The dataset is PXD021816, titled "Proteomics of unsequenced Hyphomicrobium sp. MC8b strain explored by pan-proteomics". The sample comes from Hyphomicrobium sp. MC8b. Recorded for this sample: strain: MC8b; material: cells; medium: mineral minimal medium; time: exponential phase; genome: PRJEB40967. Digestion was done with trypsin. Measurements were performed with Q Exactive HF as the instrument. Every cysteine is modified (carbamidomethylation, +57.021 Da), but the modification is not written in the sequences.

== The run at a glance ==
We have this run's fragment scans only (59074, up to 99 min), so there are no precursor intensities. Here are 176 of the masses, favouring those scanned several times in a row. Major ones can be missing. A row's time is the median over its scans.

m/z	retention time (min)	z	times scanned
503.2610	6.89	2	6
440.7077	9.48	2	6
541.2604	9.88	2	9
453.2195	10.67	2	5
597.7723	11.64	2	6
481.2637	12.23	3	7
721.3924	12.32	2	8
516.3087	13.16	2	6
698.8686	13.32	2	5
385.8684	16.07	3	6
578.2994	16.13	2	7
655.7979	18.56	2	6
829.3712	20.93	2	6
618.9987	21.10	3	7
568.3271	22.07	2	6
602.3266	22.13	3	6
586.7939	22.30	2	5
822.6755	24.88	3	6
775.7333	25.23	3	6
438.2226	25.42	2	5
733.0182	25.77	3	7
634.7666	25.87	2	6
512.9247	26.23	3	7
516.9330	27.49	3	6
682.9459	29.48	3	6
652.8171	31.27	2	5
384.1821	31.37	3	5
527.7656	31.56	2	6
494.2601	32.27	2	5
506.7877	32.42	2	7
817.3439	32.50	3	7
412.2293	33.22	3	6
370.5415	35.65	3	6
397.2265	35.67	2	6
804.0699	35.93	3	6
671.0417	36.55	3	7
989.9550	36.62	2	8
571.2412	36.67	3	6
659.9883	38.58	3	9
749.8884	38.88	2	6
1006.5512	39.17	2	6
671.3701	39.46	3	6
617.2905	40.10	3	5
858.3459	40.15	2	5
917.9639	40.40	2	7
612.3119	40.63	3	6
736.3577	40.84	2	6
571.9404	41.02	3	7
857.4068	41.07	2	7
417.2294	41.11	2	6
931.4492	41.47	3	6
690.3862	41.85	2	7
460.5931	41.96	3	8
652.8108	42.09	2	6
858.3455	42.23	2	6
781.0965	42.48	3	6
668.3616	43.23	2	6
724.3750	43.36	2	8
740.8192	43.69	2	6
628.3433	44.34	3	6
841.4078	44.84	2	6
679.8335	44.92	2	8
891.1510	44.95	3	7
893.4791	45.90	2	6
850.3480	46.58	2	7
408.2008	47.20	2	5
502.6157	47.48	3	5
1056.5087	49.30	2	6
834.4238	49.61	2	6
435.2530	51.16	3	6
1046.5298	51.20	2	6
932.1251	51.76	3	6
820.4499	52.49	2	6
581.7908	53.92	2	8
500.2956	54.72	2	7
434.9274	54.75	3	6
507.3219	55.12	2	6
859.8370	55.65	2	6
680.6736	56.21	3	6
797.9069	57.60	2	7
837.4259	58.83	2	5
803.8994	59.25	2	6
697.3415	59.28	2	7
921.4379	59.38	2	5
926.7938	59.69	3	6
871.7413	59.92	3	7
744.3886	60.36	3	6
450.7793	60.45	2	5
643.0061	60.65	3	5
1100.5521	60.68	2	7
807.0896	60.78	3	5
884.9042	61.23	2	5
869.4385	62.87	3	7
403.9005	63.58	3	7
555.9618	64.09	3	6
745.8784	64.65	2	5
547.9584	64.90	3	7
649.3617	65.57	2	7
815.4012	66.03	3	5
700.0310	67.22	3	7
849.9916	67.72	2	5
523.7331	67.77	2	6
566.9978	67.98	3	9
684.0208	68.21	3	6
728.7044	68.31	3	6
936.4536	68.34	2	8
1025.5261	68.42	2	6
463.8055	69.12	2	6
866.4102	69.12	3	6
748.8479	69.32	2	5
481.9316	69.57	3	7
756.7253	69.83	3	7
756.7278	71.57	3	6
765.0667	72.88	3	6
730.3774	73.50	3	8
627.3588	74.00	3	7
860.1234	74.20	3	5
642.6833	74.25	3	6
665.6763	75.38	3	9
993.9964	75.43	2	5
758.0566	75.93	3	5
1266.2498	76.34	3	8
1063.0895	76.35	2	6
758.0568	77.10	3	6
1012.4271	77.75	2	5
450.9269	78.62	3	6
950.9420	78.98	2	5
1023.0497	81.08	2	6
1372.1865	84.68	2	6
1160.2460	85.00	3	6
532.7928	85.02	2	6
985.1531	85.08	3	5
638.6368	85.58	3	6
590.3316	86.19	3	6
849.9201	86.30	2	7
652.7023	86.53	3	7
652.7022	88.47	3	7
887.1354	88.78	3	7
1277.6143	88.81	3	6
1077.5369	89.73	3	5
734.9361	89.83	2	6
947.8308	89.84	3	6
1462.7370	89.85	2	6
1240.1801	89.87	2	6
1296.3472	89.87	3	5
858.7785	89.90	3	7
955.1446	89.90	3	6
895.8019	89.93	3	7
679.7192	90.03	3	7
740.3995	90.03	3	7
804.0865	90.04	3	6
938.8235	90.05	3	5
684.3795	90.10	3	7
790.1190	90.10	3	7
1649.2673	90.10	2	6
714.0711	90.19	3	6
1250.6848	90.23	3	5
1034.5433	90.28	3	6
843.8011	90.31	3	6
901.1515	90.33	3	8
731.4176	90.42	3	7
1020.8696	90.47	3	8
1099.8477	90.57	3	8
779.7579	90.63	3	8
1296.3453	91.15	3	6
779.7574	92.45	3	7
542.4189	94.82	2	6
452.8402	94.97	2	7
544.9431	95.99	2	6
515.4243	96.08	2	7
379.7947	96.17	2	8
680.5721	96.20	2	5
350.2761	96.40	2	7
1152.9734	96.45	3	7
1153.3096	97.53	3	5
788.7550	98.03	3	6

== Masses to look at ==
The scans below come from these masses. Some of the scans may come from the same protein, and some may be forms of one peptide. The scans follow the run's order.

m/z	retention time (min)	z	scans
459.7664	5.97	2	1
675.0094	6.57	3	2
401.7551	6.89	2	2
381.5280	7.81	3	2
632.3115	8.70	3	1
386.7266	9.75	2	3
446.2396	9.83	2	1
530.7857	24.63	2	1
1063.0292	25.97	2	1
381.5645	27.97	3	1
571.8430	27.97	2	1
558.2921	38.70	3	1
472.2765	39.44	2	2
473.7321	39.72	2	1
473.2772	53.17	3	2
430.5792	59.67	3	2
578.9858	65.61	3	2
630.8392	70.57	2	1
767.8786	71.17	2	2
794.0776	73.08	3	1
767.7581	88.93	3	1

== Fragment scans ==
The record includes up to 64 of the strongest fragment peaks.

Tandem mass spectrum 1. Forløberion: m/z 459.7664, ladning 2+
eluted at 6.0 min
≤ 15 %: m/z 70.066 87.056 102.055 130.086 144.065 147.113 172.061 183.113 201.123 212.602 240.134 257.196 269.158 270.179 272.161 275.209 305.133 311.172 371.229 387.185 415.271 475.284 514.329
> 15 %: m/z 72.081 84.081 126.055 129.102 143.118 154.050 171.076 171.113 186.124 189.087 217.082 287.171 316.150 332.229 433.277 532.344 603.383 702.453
Ion assignments:
- y1 +K, 147.113
- y2 +K, 275.209
- y3 +G, 332.229
- y4 +T, 433.277
- y5 +V, 532.344
- y6 +A, 603.383
- y7 +V, 702.453
- b2 +SE, 217.082
- b3 +V, 316.150
- b4 +A, 387.185
- y1-18, 129.102
- y1-17, 130.086
- y2-18, 257.196
- y4-18, 415.271
- y5-18, 514.329
- a2, 189.087
- VA-28 internal, 143.118
- VA internal, 171.113
- VT-18 internal, 183.113
- GK internal, 186.124
- VT internal, 201.123
- VAV internal, 270.179
- AVT internal, 272.161
- TGK internal, 287.171
- VAVT internal, 371.229
- immonium V, 72.081
- immonium K-17, 84.081
- immonium E, 102.055
Best candidate: SEVAVTGKK
Estimated probability: 99%

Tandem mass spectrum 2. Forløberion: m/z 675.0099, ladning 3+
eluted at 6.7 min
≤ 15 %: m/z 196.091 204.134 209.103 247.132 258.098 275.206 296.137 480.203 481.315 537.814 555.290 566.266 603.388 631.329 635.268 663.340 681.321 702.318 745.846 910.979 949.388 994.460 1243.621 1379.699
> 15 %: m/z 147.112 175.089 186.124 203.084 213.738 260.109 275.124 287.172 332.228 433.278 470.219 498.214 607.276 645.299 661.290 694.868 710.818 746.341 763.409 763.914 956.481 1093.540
Against scan 1, this peptide measures about 1104.49 Da heavier. Shared peaks include that scan's y1, y2, y3, y4 and y6.
Ion assignments:
- y1 +K, 147.112
- y2 +K, 275.206
- y3 +G, 332.228
- y4 +T, 433.278
- y6 +AV, 603.388
- y10^2, 537.814
- y13^2 +AQD, 694.868
- y14^2 +H, 763.409
- y17^2 +GTH, 910.979
- y18^3 +A, 631.329
- b2 +MA, 203.084
- b3 +G, 260.109
- b5 +TH, 498.214
- b6 +H, 635.268
- b9 +AQD, 949.388
- b12^2 +RSE, 661.290
- b13^2 +V, 710.818
- b14^2 +A, 746.341
- b5-18, 480.203
- b13-17^2, 702.318
- a2, 175.089
- a5, 470.219
- a6, 607.276
- GK internal, 186.124
- HA internal, 209.103
- HH-28 internal, 247.132
- HH internal, 275.124
- TGK internal, 287.172
- GTH internal, 296.137
- y14^2 M+1, 763.914
Best candidate: MAGTHHAQDRSEVAVTGKK
Estimated probability: 99%

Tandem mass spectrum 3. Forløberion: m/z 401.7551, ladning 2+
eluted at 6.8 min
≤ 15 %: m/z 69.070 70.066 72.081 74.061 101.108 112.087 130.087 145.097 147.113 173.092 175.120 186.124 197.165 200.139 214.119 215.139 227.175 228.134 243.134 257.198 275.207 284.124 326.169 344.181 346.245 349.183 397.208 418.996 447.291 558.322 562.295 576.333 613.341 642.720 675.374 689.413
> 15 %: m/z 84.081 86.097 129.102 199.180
Ion assignments:
- y1 +K, 147.113
- y2 +K, 275.207
- y3 +A, 346.245
- y4 +T, 447.291
- y5 +E, 576.333
- y6 +L, 689.413
- b2 +IL, 227.175
- y1-18, 129.102
- y1-17, 130.087
- y2-18, 257.198
- y5-18, 558.322
- a2, 199.180
- TA-28 internal, 145.097
- TA internal, 173.092
- AK internal, 200.139
- LE-28 internal, 215.139
- LE internal, 243.134
- LET-18 internal, 326.169
- LET internal, 344.181
- immonium T, 74.061
- immonium K-17, 84.081
- immonium L/I, 86.097
- immonium K, 101.108
Best candidate: ILETAKK
Estimated probability: 99%

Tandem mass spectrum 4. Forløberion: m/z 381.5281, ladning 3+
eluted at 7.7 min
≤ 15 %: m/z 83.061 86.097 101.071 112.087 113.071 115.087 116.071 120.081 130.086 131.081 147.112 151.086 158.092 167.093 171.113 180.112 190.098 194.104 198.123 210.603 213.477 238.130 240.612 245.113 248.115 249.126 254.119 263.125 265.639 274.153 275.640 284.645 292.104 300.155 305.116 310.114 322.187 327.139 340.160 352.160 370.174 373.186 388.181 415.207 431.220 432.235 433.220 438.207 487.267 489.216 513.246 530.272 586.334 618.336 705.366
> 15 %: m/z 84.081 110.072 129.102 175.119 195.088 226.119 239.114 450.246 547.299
Ion assignments:
- y1 +R, 175.119
- y2 +F, 322.187
- y3 +Q, 450.246
- y4 +P, 547.299
- y4^2, 274.153
- y5 +A, 618.336
- y6 +S, 705.366
- b2 +HG, 195.088
- b3 +D, 310.114
- b4 +K, 438.207
- b5^2 +S, 263.125
- y1-17, 158.092
- y3-18, 432.235
- y3-17, 433.220
- y4-17, 530.272
- y4-17^2, 265.639
- b3-18, 292.104
- b4-18^2, 210.603
- b5-18^2, 254.119
- a2, 167.093
- PQ-28 internal, 198.123
- PQ internal, 226.119
- PQF internal, 373.186
- GDKS internal, 388.181
- immonium K-17, 84.081
- immonium Q, 101.071
- immonium H, 110.072
- immonium R-17, 112.087
- immonium F, 120.081
Best candidate: HGDKSAPQFR
Estimated probability: 99%

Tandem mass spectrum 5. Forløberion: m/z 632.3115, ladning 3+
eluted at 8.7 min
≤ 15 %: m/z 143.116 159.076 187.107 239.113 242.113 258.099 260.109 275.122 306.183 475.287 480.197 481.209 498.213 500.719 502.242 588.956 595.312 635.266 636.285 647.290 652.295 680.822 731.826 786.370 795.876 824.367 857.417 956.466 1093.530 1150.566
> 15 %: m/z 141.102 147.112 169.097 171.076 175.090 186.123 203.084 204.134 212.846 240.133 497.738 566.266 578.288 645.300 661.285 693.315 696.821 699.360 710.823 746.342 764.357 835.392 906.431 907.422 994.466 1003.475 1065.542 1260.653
Compared with scan 2, this peptide measures about 128.10 Da lighter. The peaks in common include that scan's b2, b3, b5, b6, b12^2, b13^2, b14^2 and y1. Shifted by that mass, divided by the ion's charge: that scan's y3 to 204.134 (y2 here), y6 to 475.287 (y5 here), y14^2 to 699.360 (y13^2 here).
Ion assignments:
- y1 +K, 147.112
- y2 +G, 204.134
- y5 +AVT, 475.287
- y11^2, 595.312
- y12 +A, 1260.653
- y13^2 +H, 699.360
- b2 +MA, 203.084
- b3 +G, 260.109
- b5 +TH, 498.213
- b6 +H, 635.266
- b12^2, 661.285
- b13^2 +V, 710.823
- b14^2 +A, 746.342
- b15^2 +V, 795.876
- y2-18, 186.123
- y2-17, 187.107
- a2, 175.090
Best candidate: MAGTHHAQDRSEVAVTGK
Estimated probability: 99%

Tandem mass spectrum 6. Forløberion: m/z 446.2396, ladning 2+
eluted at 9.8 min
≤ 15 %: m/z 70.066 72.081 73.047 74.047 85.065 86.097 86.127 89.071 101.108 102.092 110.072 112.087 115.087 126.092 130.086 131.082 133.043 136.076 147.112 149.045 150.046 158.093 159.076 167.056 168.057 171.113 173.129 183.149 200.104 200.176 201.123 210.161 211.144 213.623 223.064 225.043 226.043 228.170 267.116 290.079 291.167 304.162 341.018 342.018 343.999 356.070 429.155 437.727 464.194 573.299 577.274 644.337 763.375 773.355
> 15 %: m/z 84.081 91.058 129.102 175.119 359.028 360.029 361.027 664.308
Ion assignments:
- y1 +R, 175.119
- y2 +E, 304.162
- y3 +C, 464.194
- y4 +I, 577.274
- y5 +S, 664.308
- y6 +V, 763.375
- b2 +KV, 228.170
- y1-17, 158.093
- b2-18, 210.161
- b2-17, 211.144
- a1, 101.108
- a2, 200.176
- precursor-17^2, 437.727
- immonium V, 72.081
- immonium K-17, 84.081
- immonium L/I, 86.097
- immonium R-17, 112.087
- immonium C(cam), 133.043
Best candidate: KVSICER
Estimated probability: 99%

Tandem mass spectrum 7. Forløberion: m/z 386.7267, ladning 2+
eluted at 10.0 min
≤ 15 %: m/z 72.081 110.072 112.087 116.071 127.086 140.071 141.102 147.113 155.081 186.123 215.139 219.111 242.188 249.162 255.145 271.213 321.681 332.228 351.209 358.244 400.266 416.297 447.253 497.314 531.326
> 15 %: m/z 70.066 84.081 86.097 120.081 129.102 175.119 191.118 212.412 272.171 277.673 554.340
Ion assignments:
- y1 +R, 175.119
- y2 +P, 272.171
- y3 +K, 400.266
- y4 +P, 497.314
- y4^2, 249.162
- y5 +G, 554.340
- y5^2, 277.673
- y6^2 +F, 351.209
- b2 +AF, 219.111
- y2-17, 255.145
- a2, 191.118
- GP-28 internal, 127.086
- GP internal, 155.081
- immonium P, 70.066
- immonium K-17, 84.081
- immonium R-17, 112.087
- immonium F, 120.081
Best candidate: AFGPKPR
Estimated probability: 99%

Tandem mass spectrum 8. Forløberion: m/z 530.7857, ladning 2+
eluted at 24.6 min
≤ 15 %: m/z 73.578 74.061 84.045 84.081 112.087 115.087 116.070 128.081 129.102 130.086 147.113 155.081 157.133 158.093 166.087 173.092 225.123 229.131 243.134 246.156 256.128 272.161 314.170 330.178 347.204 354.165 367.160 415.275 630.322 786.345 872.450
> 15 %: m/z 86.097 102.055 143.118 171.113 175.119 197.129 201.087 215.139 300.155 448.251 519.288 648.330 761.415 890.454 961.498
Ion assignments:
- y1 +R, 175.119
- y2 +A, 246.156
- y3 +T, 347.204
- y4 +T, 448.251
- y5 +A, 519.288
- y6 +E, 648.330
- y7 +L, 761.415
- y8 +E, 890.454
- y9 +A, 961.498
- b2 +VA, 171.113
- b3 +E, 300.155
- y1-17, 158.093
- y2-17, 229.131
- y3-17, 330.178
- y6-18, 630.322
- y8-18, 872.450
- a2, 143.118
- a3, 272.161
- AT-18 internal, 155.081
- AT internal, 173.092
- AE internal, 201.087
- EL-28 internal, 215.139
- EL-18 internal, 225.123
- EL internal, 243.134
- AEL internal, 314.170
- immonium T, 74.061
- immonium E-18, 84.045
- immonium L/I, 86.097
- immonium E, 102.055
- immonium R-17, 112.087
Best candidate: VAELEATTAR
Estimated probability: 99%

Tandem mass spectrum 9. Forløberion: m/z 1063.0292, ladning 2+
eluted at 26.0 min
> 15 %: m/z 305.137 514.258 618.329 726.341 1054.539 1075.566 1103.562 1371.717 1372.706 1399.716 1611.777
Ion assignments:
- y4, 514.258
- y6 +PD, 726.341
- b5, 618.329
- b10, 1103.562
- b13 +PAQ, 1399.716
- b15 +PD, 1611.777
- a10, 1075.566
- a13, 1371.717
Best candidate: YQGIRPAPGYPAQPDHTEK
Estimated probability: 60%

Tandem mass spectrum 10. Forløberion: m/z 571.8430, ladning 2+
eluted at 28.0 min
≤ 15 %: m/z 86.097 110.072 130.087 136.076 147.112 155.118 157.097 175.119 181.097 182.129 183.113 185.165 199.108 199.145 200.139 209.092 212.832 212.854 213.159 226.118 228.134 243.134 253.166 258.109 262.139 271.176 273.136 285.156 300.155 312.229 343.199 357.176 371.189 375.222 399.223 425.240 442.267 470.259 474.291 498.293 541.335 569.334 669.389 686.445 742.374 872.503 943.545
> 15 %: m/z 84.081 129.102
Ion assignments:
- y1 +K, 147.112
- y2 +D, 262.139
- y3 +I, 375.222
- y4 +V, 474.291
- y6 +IV, 686.445
- y8 +GE, 872.503
- y9 +A, 943.545
- b2 +AK, 200.139
- b3 +A, 271.176
- b7, 669.389
- y1-18, 129.102
- y1-17, 130.087
- b2-18, 182.129
- b2-17, 183.113
- b3-18, 253.166
- AGE internal, 258.109
- GEI internal, 300.155
- IVV internal, 312.229
- AGEI internal, 371.189
- GEIV internal, 399.223
- immonium K-17, 84.081
- immonium L/I, 86.097
Best candidate: AKAGEIVVIDK
Estimated probability: 99%

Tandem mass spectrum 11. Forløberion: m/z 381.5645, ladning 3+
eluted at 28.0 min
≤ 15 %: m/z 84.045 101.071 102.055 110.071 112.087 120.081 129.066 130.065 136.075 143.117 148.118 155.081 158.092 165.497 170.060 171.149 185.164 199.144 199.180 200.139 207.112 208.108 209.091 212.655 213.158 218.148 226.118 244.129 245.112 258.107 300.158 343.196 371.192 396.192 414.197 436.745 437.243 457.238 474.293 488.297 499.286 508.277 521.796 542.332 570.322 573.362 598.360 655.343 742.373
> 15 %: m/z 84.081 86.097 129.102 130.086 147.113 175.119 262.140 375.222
Same neutral mass as scan 10, in a different charge state and at about the same time. The peaks in common include that scan's b2, y1, y2, y3 and y4.
Ion assignments:
- y1 +K, 147.113
- y2 +D, 262.140
- y3 +I, 375.222
- y4 +V, 474.293
- y5 +V, 573.362
- b2 +AK, 200.139
- b5 +AGE, 457.238
- b6 +I, 570.322
- y1-18, 129.102
- y1-17, 130.086
- y2-18, 244.129
- y2-17, 245.112
- a6, 542.332
- AG-28 internal, 101.071
- AG internal, 129.066
- VV-28 internal, 171.149
- IV-28 internal, 185.164
- VV internal, 199.144
- IV internal, 213.158
- AGE internal, 258.107
- AGEI internal, 371.192
- immonium E-18, 84.045
- immonium K-17, 84.081
- immonium L/I, 86.097
- immonium E, 102.055
- y1 M+1, 148.118
Best candidate: AKAGEIVVIDK
Estimated probability: 99%

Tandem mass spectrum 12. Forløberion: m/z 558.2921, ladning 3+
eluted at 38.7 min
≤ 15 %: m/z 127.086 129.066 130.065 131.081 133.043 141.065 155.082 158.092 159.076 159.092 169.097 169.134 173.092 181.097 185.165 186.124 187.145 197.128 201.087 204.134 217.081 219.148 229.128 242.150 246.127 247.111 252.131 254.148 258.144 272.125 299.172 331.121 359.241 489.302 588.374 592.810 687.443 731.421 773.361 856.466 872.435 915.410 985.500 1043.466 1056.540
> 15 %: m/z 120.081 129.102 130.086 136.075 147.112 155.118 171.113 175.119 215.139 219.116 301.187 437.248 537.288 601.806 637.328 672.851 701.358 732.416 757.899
Ion assignments:
- y1 +R, 175.119
- y3 +IA, 359.241
- y8^2, 437.248
- y10^2 +AE, 537.288
- y11^2 +E, 601.806
- y12^2 +A, 637.328
- y13^2 +A, 672.851
- y14^2 +G, 701.358
- y15^2 +L, 757.899
- b2 +GT, 159.076
- y1-17, 158.092
- y2-17, 229.128
- y8-17, 856.466
- y9-17, 985.500
- y10-17, 1056.540
- y11-18^2, 592.810
- b2-18, 141.065
- b3-18, 254.148
- a2, 131.081
- GA internal, 129.066
- LG internal, 171.113
- AE-28 internal, 173.092
- TL-28 internal, 187.145
- TL-18 internal, 197.128
- AE internal, 201.087
- TL internal, 215.139
- ES internal, 217.081
- LGA internal, 242.150
- AAE internal, 272.125
Best candidate: GTLGAAEAESARAEIAR
Estimated probability: 99%

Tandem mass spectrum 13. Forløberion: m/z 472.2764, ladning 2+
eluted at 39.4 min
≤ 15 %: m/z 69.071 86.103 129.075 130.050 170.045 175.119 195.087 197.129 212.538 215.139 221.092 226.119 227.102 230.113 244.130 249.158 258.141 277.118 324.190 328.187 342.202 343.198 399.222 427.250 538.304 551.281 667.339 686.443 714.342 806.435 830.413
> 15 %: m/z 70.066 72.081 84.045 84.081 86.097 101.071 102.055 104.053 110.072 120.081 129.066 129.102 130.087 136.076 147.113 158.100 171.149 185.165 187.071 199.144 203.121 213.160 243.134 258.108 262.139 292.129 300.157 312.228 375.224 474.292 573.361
Relative to scan 10, this peptide measures about 199.13 Da lighter. The peaks in common include that scan's y1, y2, y3, y4 and y6.
Ion assignments:
- y1 +K, 147.113
- y2 +D, 262.139
- y3 +I, 375.224
- y4 +V, 474.292
- y5 +V, 573.361
- y6 +I, 686.443
- b2 +AG, 129.066
- b3 +E, 258.108
- y1-18, 129.102
- y1-17, 130.087
- y2-18, 244.130
- a2, 101.071
- a3, 230.113
- VV-28 internal, 171.149
- IV-28 internal, 185.165
- GE internal, 187.071
- VV internal, 199.144
- IV internal, 213.160
- EI-28 internal, 215.139
- EI internal, 243.134
- GEI internal, 300.157
- IVV internal, 312.228
- EIV-18 internal, 324.190
- VID internal, 328.187
- EIV internal, 342.202
- GEIV internal, 399.222
- immonium V, 72.081
- immonium E-18, 84.045
- immonium K-17, 84.081
- immonium L/I, 86.097
- immonium E, 102.055
Best candidate: AGEIVVIDK
Estimated probability: 99%

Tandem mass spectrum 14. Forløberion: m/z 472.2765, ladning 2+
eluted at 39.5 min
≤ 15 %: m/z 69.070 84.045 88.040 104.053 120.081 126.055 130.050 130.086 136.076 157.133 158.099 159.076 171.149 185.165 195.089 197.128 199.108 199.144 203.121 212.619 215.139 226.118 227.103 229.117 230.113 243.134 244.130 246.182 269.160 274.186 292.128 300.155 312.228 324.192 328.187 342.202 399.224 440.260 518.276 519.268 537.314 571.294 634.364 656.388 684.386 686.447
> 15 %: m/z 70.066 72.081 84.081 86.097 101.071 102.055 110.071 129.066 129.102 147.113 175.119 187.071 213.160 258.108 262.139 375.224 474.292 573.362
Same precursor as scan 13 and at about the same time. Shared peaks include scan 13's b2, b3, y1, y2, y3, y4, y5 and y6.
Ion assignments:
- y1 +K, 147.113
- y2 +D, 262.139
- y3 +I, 375.224
- y4 +V, 474.292
- y5 +V, 573.362
- y6 +I, 686.447
- b2 +AG, 129.066
- b3 +E, 258.108
- y1-18, 129.102
- y1-17, 130.086
- y2-18, 244.130
- a2, 101.071
- a3, 230.113
- GE-28 internal, 159.076
- VV-28 internal, 171.149
- IV-28 internal, 185.165
- GE internal, 187.071
- VV internal, 199.144
- IV internal, 213.160
- EI-28 internal, 215.139
- ID internal, 229.117
- EI internal, 243.134
- GEI internal, 300.155
- IVV internal, 312.228
- EIV-18 internal, 324.192
- VID internal, 328.187
- EIV internal, 342.202
- GEIV internal, 399.224
- immonium V, 72.081
- immonium E-18, 84.045
- immonium K-17, 84.081
- immonium L/I, 86.097
- immonium D, 88.040
- immonium E, 102.055
Best candidate: AGEIVVIDK
Estimated probability: 99%

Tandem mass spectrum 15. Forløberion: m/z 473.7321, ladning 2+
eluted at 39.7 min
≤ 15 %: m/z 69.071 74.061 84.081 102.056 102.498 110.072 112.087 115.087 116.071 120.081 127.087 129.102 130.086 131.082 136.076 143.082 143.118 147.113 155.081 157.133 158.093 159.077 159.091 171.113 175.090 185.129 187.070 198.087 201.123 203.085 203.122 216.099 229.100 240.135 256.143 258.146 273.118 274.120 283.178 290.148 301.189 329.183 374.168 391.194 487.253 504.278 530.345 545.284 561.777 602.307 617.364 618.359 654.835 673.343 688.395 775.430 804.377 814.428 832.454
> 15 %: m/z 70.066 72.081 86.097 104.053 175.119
Ion assignments:
- y1 +R, 175.119
- y4 +PWS, 545.284
- y5 +G, 602.307
- y6 +A, 673.343
- y7 +M, 804.377
- b2 +AA, 143.082
- b3 +M, 274.120
- y1-17, 158.093
- a2, 115.087
- immonium P, 70.066
- immonium M, 104.053
- immonium R-17, 112.087
- immonium W, 159.091
Best candidate: AAMAGPWSR
Estimated probability: 80%
Likely interfering peptide: IGSALLTDR/2 at m/z 473.27, with b2 171.113, b3 258.146, y2 290.148, b4 329.183, y3 391.194, y4 504.278, y5 617.364, y6 688.395, y7 775.430, y8 832.454

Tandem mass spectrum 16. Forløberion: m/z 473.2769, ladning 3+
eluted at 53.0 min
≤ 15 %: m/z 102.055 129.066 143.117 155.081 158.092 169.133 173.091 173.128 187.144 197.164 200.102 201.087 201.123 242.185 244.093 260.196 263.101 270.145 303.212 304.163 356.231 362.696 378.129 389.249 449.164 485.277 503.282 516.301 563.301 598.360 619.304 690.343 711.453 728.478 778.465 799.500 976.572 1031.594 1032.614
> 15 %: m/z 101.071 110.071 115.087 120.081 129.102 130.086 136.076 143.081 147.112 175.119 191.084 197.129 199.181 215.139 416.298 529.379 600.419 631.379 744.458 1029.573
Ion assignments:
- y1 +R, 175.119
- y2 +K, 303.212
- y3 +L, 416.298
- y4 +L, 529.379
- y5 +A, 600.419
- y6 +Q, 728.478
- y7 +A, 799.500
- y9 +DD, 1029.573
- b2 +KL, 242.185
- b3 +F, 389.249
- b5 +DD, 619.304
- b6 +A, 690.343
- y1-17, 158.092
- y6-17, 711.453
- y6-17^2, 356.231
- FDD internal, 378.129
- FDDA internal, 449.164
- immonium Q, 101.071
- immonium F, 120.081
Best candidate: KLFDDAQALLKR
Estimated probability: 99%

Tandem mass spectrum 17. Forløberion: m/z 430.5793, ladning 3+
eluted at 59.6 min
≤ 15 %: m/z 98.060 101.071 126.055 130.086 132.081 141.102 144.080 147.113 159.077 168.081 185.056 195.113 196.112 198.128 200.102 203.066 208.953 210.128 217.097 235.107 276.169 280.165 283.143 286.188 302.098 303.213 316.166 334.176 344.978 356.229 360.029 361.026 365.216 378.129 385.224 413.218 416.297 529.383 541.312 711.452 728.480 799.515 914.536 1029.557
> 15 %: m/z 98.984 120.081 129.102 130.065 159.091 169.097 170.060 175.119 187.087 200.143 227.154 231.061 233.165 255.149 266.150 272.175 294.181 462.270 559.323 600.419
Relative to scan 16, this peptide measures about 128.09 Da lighter. Recurring here: scan 16's y1, y2, y3, y4, y5, y6 and y7.
Ion assignments:
- y1 +R, 175.119
- y2 +K, 303.213
- y3 +L, 416.297
- y4 +L, 529.383
- y5 +A, 600.419
- y6 +Q, 728.480
- y7 +A, 799.515
- y8 +D, 914.536
- y2-17, 286.188
- y6-17, 711.452
- y6-17^2, 356.229
- a2, 233.165
- DDA internal, 302.098
- FDD internal, 378.129
- immonium Q, 101.071
- immonium F, 120.081
Best candidate: LFDDAQALLKR
Estimated probability: 99%

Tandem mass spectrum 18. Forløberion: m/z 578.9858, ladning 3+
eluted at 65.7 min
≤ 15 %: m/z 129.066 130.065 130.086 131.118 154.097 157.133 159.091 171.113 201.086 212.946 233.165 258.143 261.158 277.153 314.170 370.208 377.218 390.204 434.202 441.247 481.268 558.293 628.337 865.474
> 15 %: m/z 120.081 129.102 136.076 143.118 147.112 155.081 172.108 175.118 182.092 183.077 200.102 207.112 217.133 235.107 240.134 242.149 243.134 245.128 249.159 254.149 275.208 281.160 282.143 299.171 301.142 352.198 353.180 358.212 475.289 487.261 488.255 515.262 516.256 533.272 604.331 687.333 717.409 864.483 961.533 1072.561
Ion assignments:
- y1 +K, 147.112
- y2 +K, 275.208
- y4 +AE, 475.289
- y5 +E, 604.331
- y6 +L, 717.409
- y7 +F, 864.483
- y8 +P, 961.533
- y8^2, 481.268
- b2 +QA, 200.102
- b3 +V, 299.171
- b4 +A, 370.208
- b5 +Y, 533.272
- y1-18, 129.102
- y1-17, 130.086
- y9-17, 1072.561
- b2-18, 182.092
- b2-17, 183.077
- b3-18, 281.160
- b3-17, 282.143
- b4-18, 352.198
- b4-17, 353.180
- b5-18, 515.262
- b6-18, 628.337
- a2, 172.108
- AV-28 internal, 143.118
- AV internal, 171.113
- EA internal, 201.086
- AY-28 internal, 207.112
- PF-28 internal, 217.133
- FL-28 internal, 233.165
- AY internal, 235.107
- EK-18 internal, 240.134
- LQ internal, 242.149
- LE internal, 243.134
- PF internal, 245.128
- YL-28 internal, 249.159
- EK internal, 258.143
- FL internal, 261.158
- YL internal, 277.153
- LEA internal, 314.170
- PFL internal, 358.212
- FLE internal, 390.204
- PFLEA internal, 558.293
- PFLEAE internal, 687.333
- immonium F, 120.081
- immonium Y, 136.076
Best candidate: QAVAYLQPFLEAEKK
Estimated probability: 99%

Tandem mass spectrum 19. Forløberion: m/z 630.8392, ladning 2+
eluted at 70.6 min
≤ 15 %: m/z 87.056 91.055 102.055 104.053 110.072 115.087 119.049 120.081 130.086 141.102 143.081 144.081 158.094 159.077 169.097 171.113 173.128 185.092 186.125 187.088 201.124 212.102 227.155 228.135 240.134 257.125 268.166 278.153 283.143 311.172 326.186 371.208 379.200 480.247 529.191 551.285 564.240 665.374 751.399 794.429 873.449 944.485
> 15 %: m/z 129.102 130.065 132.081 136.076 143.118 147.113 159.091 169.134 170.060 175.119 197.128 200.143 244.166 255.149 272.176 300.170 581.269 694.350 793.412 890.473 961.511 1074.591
Ion assignments:
- y1 +R, 175.119
- y4 +NYE, 581.269
- y5 +L, 694.350
- y7 +PV, 890.473
- y8 +A, 961.511
- y9 +L, 1074.591
- b2 +WL, 300.170
- b3 +A, 371.208
- y1-17, 158.094
- y4-17, 564.240
- y7-17, 873.449
- y8-17, 944.485
- a2, 272.176
- AP-28 internal, 141.102
- AP internal, 169.097
- PV-28 internal, 169.134
- PV internal, 197.128
- LN internal, 228.135
- APV internal, 268.166
- immonium N, 87.056
- immonium E, 102.055
- immonium Y, 136.076
- immonium W, 159.091
Best candidate: WLAPVLNYER
Estimated probability: 99%

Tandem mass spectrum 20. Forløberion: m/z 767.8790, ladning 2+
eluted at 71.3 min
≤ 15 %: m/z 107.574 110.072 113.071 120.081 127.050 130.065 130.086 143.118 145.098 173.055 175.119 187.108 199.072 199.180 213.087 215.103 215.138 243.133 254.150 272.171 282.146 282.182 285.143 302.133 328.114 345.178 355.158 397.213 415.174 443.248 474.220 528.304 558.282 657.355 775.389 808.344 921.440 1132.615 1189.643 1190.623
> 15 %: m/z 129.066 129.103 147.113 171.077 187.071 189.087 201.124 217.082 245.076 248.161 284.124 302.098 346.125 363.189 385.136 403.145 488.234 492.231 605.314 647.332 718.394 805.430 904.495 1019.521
Ion assignments:
- y1 +K, 147.113
- y8, 904.495
- y9 +D, 1019.521
- y10 +I, 1132.615
- y11 +G, 1189.643
- b2 +TD, 217.082
- b3 +E, 346.125
- b4 +G, 403.145
- y1-18, 129.103
- y1-17, 130.086
- b2-18, 199.072
- b3-18, 328.114
- b4-18, 385.136
- a2, 189.087
- DEG internal, 302.098
- SLLE internal, 443.248
Best candidate: TDEGIDISLLEDSK
Estimated probability: 75%
Other contenders: TDEGIDISLLDESK, probability 15%
The order of two neighbouring residues is in doubt.

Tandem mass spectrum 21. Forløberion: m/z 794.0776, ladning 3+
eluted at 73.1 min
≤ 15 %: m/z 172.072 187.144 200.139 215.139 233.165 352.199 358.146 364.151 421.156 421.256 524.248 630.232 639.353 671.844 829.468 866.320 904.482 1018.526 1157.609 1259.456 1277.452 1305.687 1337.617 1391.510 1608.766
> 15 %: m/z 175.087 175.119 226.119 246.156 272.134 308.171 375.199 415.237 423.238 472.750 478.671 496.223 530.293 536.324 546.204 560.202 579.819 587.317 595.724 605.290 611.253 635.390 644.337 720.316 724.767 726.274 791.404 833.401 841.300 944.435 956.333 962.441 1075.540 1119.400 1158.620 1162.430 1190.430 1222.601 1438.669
Ion assignments: none made
Best candidate: unidentified

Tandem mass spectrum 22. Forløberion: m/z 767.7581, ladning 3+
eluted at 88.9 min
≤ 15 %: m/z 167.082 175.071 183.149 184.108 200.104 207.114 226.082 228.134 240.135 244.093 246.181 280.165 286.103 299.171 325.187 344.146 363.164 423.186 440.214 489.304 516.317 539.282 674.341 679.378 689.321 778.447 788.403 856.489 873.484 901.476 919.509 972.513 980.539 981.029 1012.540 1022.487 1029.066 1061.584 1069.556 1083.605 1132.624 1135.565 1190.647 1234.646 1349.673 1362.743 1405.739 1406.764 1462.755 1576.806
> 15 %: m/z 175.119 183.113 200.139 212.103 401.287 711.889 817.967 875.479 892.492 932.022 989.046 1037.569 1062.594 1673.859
Ion assignments:
- y1 +R, 175.119
- y3 +IL, 401.287
- y4 +D, 516.317
- y5 +Y, 679.378
- y6 +V, 778.447
- y7 +N, 892.492
- y9 +GI, 1062.594
- y10 +Q, 1190.647
- y15^2, 875.479
- y16^2 +I, 932.022
- y17^2 +N, 989.046
- y18^2 +P, 1037.569
- b2 +NI, 228.134
- b3 +P, 325.187
- b6 +NID(na), 689.321
- b8 +VL, 901.476
- y18-17^2, 1029.066
- a2, 200.139
- a8, 873.484
- PN-28 internal, 184.108
- PN internal, 212.103
- IQG internal, 299.171
Best candidate: NIPNIDVLPIQGINVYDILR plus a sodium ion in place of a proton (+21.982 Da), site not determined
Estimated probability: 90%

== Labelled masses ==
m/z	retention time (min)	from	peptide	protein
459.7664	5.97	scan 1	SEVAVTGKK	rplD
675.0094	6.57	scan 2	MAGTHHAQDRSEVAVTGKK	rplD
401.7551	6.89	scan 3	ILETAKK	Methionine synthase (A0A1I7NWL2)
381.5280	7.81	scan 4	HGDKSAPQFR	rplD
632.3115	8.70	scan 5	MAGTHHAQDRSEVAVTGK	rplD
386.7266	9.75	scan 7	AFGPKPR	rplD
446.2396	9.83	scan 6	KVSICER	Methionine synthase (A0A1I7NWL2)
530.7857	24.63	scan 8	VAELEATTAR	Porin (A0A1I7NWI8)
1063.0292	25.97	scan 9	YQGIRPAPGYPAQPDHTEK (uncertain)	Methionine synthase (A0A1I7NWL2), if the peptide is right
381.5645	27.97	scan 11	AKAGEIVVIDK	rplD
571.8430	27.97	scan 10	AKAGEIVVIDK	rplD
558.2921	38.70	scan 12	GTLGAAEAESARAEIAR	Cytochrome c-type biogenesis protein CcmH (A0A1I7NWY6)
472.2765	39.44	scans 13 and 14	AGEIVVIDK	rplD
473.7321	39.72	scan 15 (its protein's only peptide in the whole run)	AAMAGPWSR (uncertain)	Betaine-aldehyde dehydrogenase (A0A1I7NKY0), if the peptide is right (rests on one peptide)
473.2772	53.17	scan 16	KLFDDAQALLKR	Methionine synthase (A0A1I7NWL2)
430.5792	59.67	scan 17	LFDDAQALLKR	Methionine synthase (A0A1I7NWL2)
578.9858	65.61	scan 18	QAVAYLQPFLEAEKK	a variant or close relative of Methionine synthase (A0A1I7NWL2)
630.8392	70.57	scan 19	WLAPVLNYER	Methionine synthase (A0A1I7NWL2)
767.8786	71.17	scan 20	TDEGIDISLLEDSK (uncertain)	-
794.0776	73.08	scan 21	unknown	-
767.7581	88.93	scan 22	NIPNIDVLPIQGINVYDILR, carrying a sodium ion in place of a proton (+21.982 Da) at an undetermined site	a variant or close relative of rplD

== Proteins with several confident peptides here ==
- Scans 1, 2, 4, 5, 7, 10, 11, 13, 14 and 22: 8 peptides of Large ribosomal subunit protein uL4 (rplD, N0B5B6, Hyphomicrobium denitrificans) or of its close relatives.
- Scans 3, 6, 16, 17, 18 and 19: 6 peptides of Methionine synthase (SAMN04488557_4054, A0A1I7NWL2, Hyphomicrobium facile) or of its close relatives. Scan 9 may belong here too.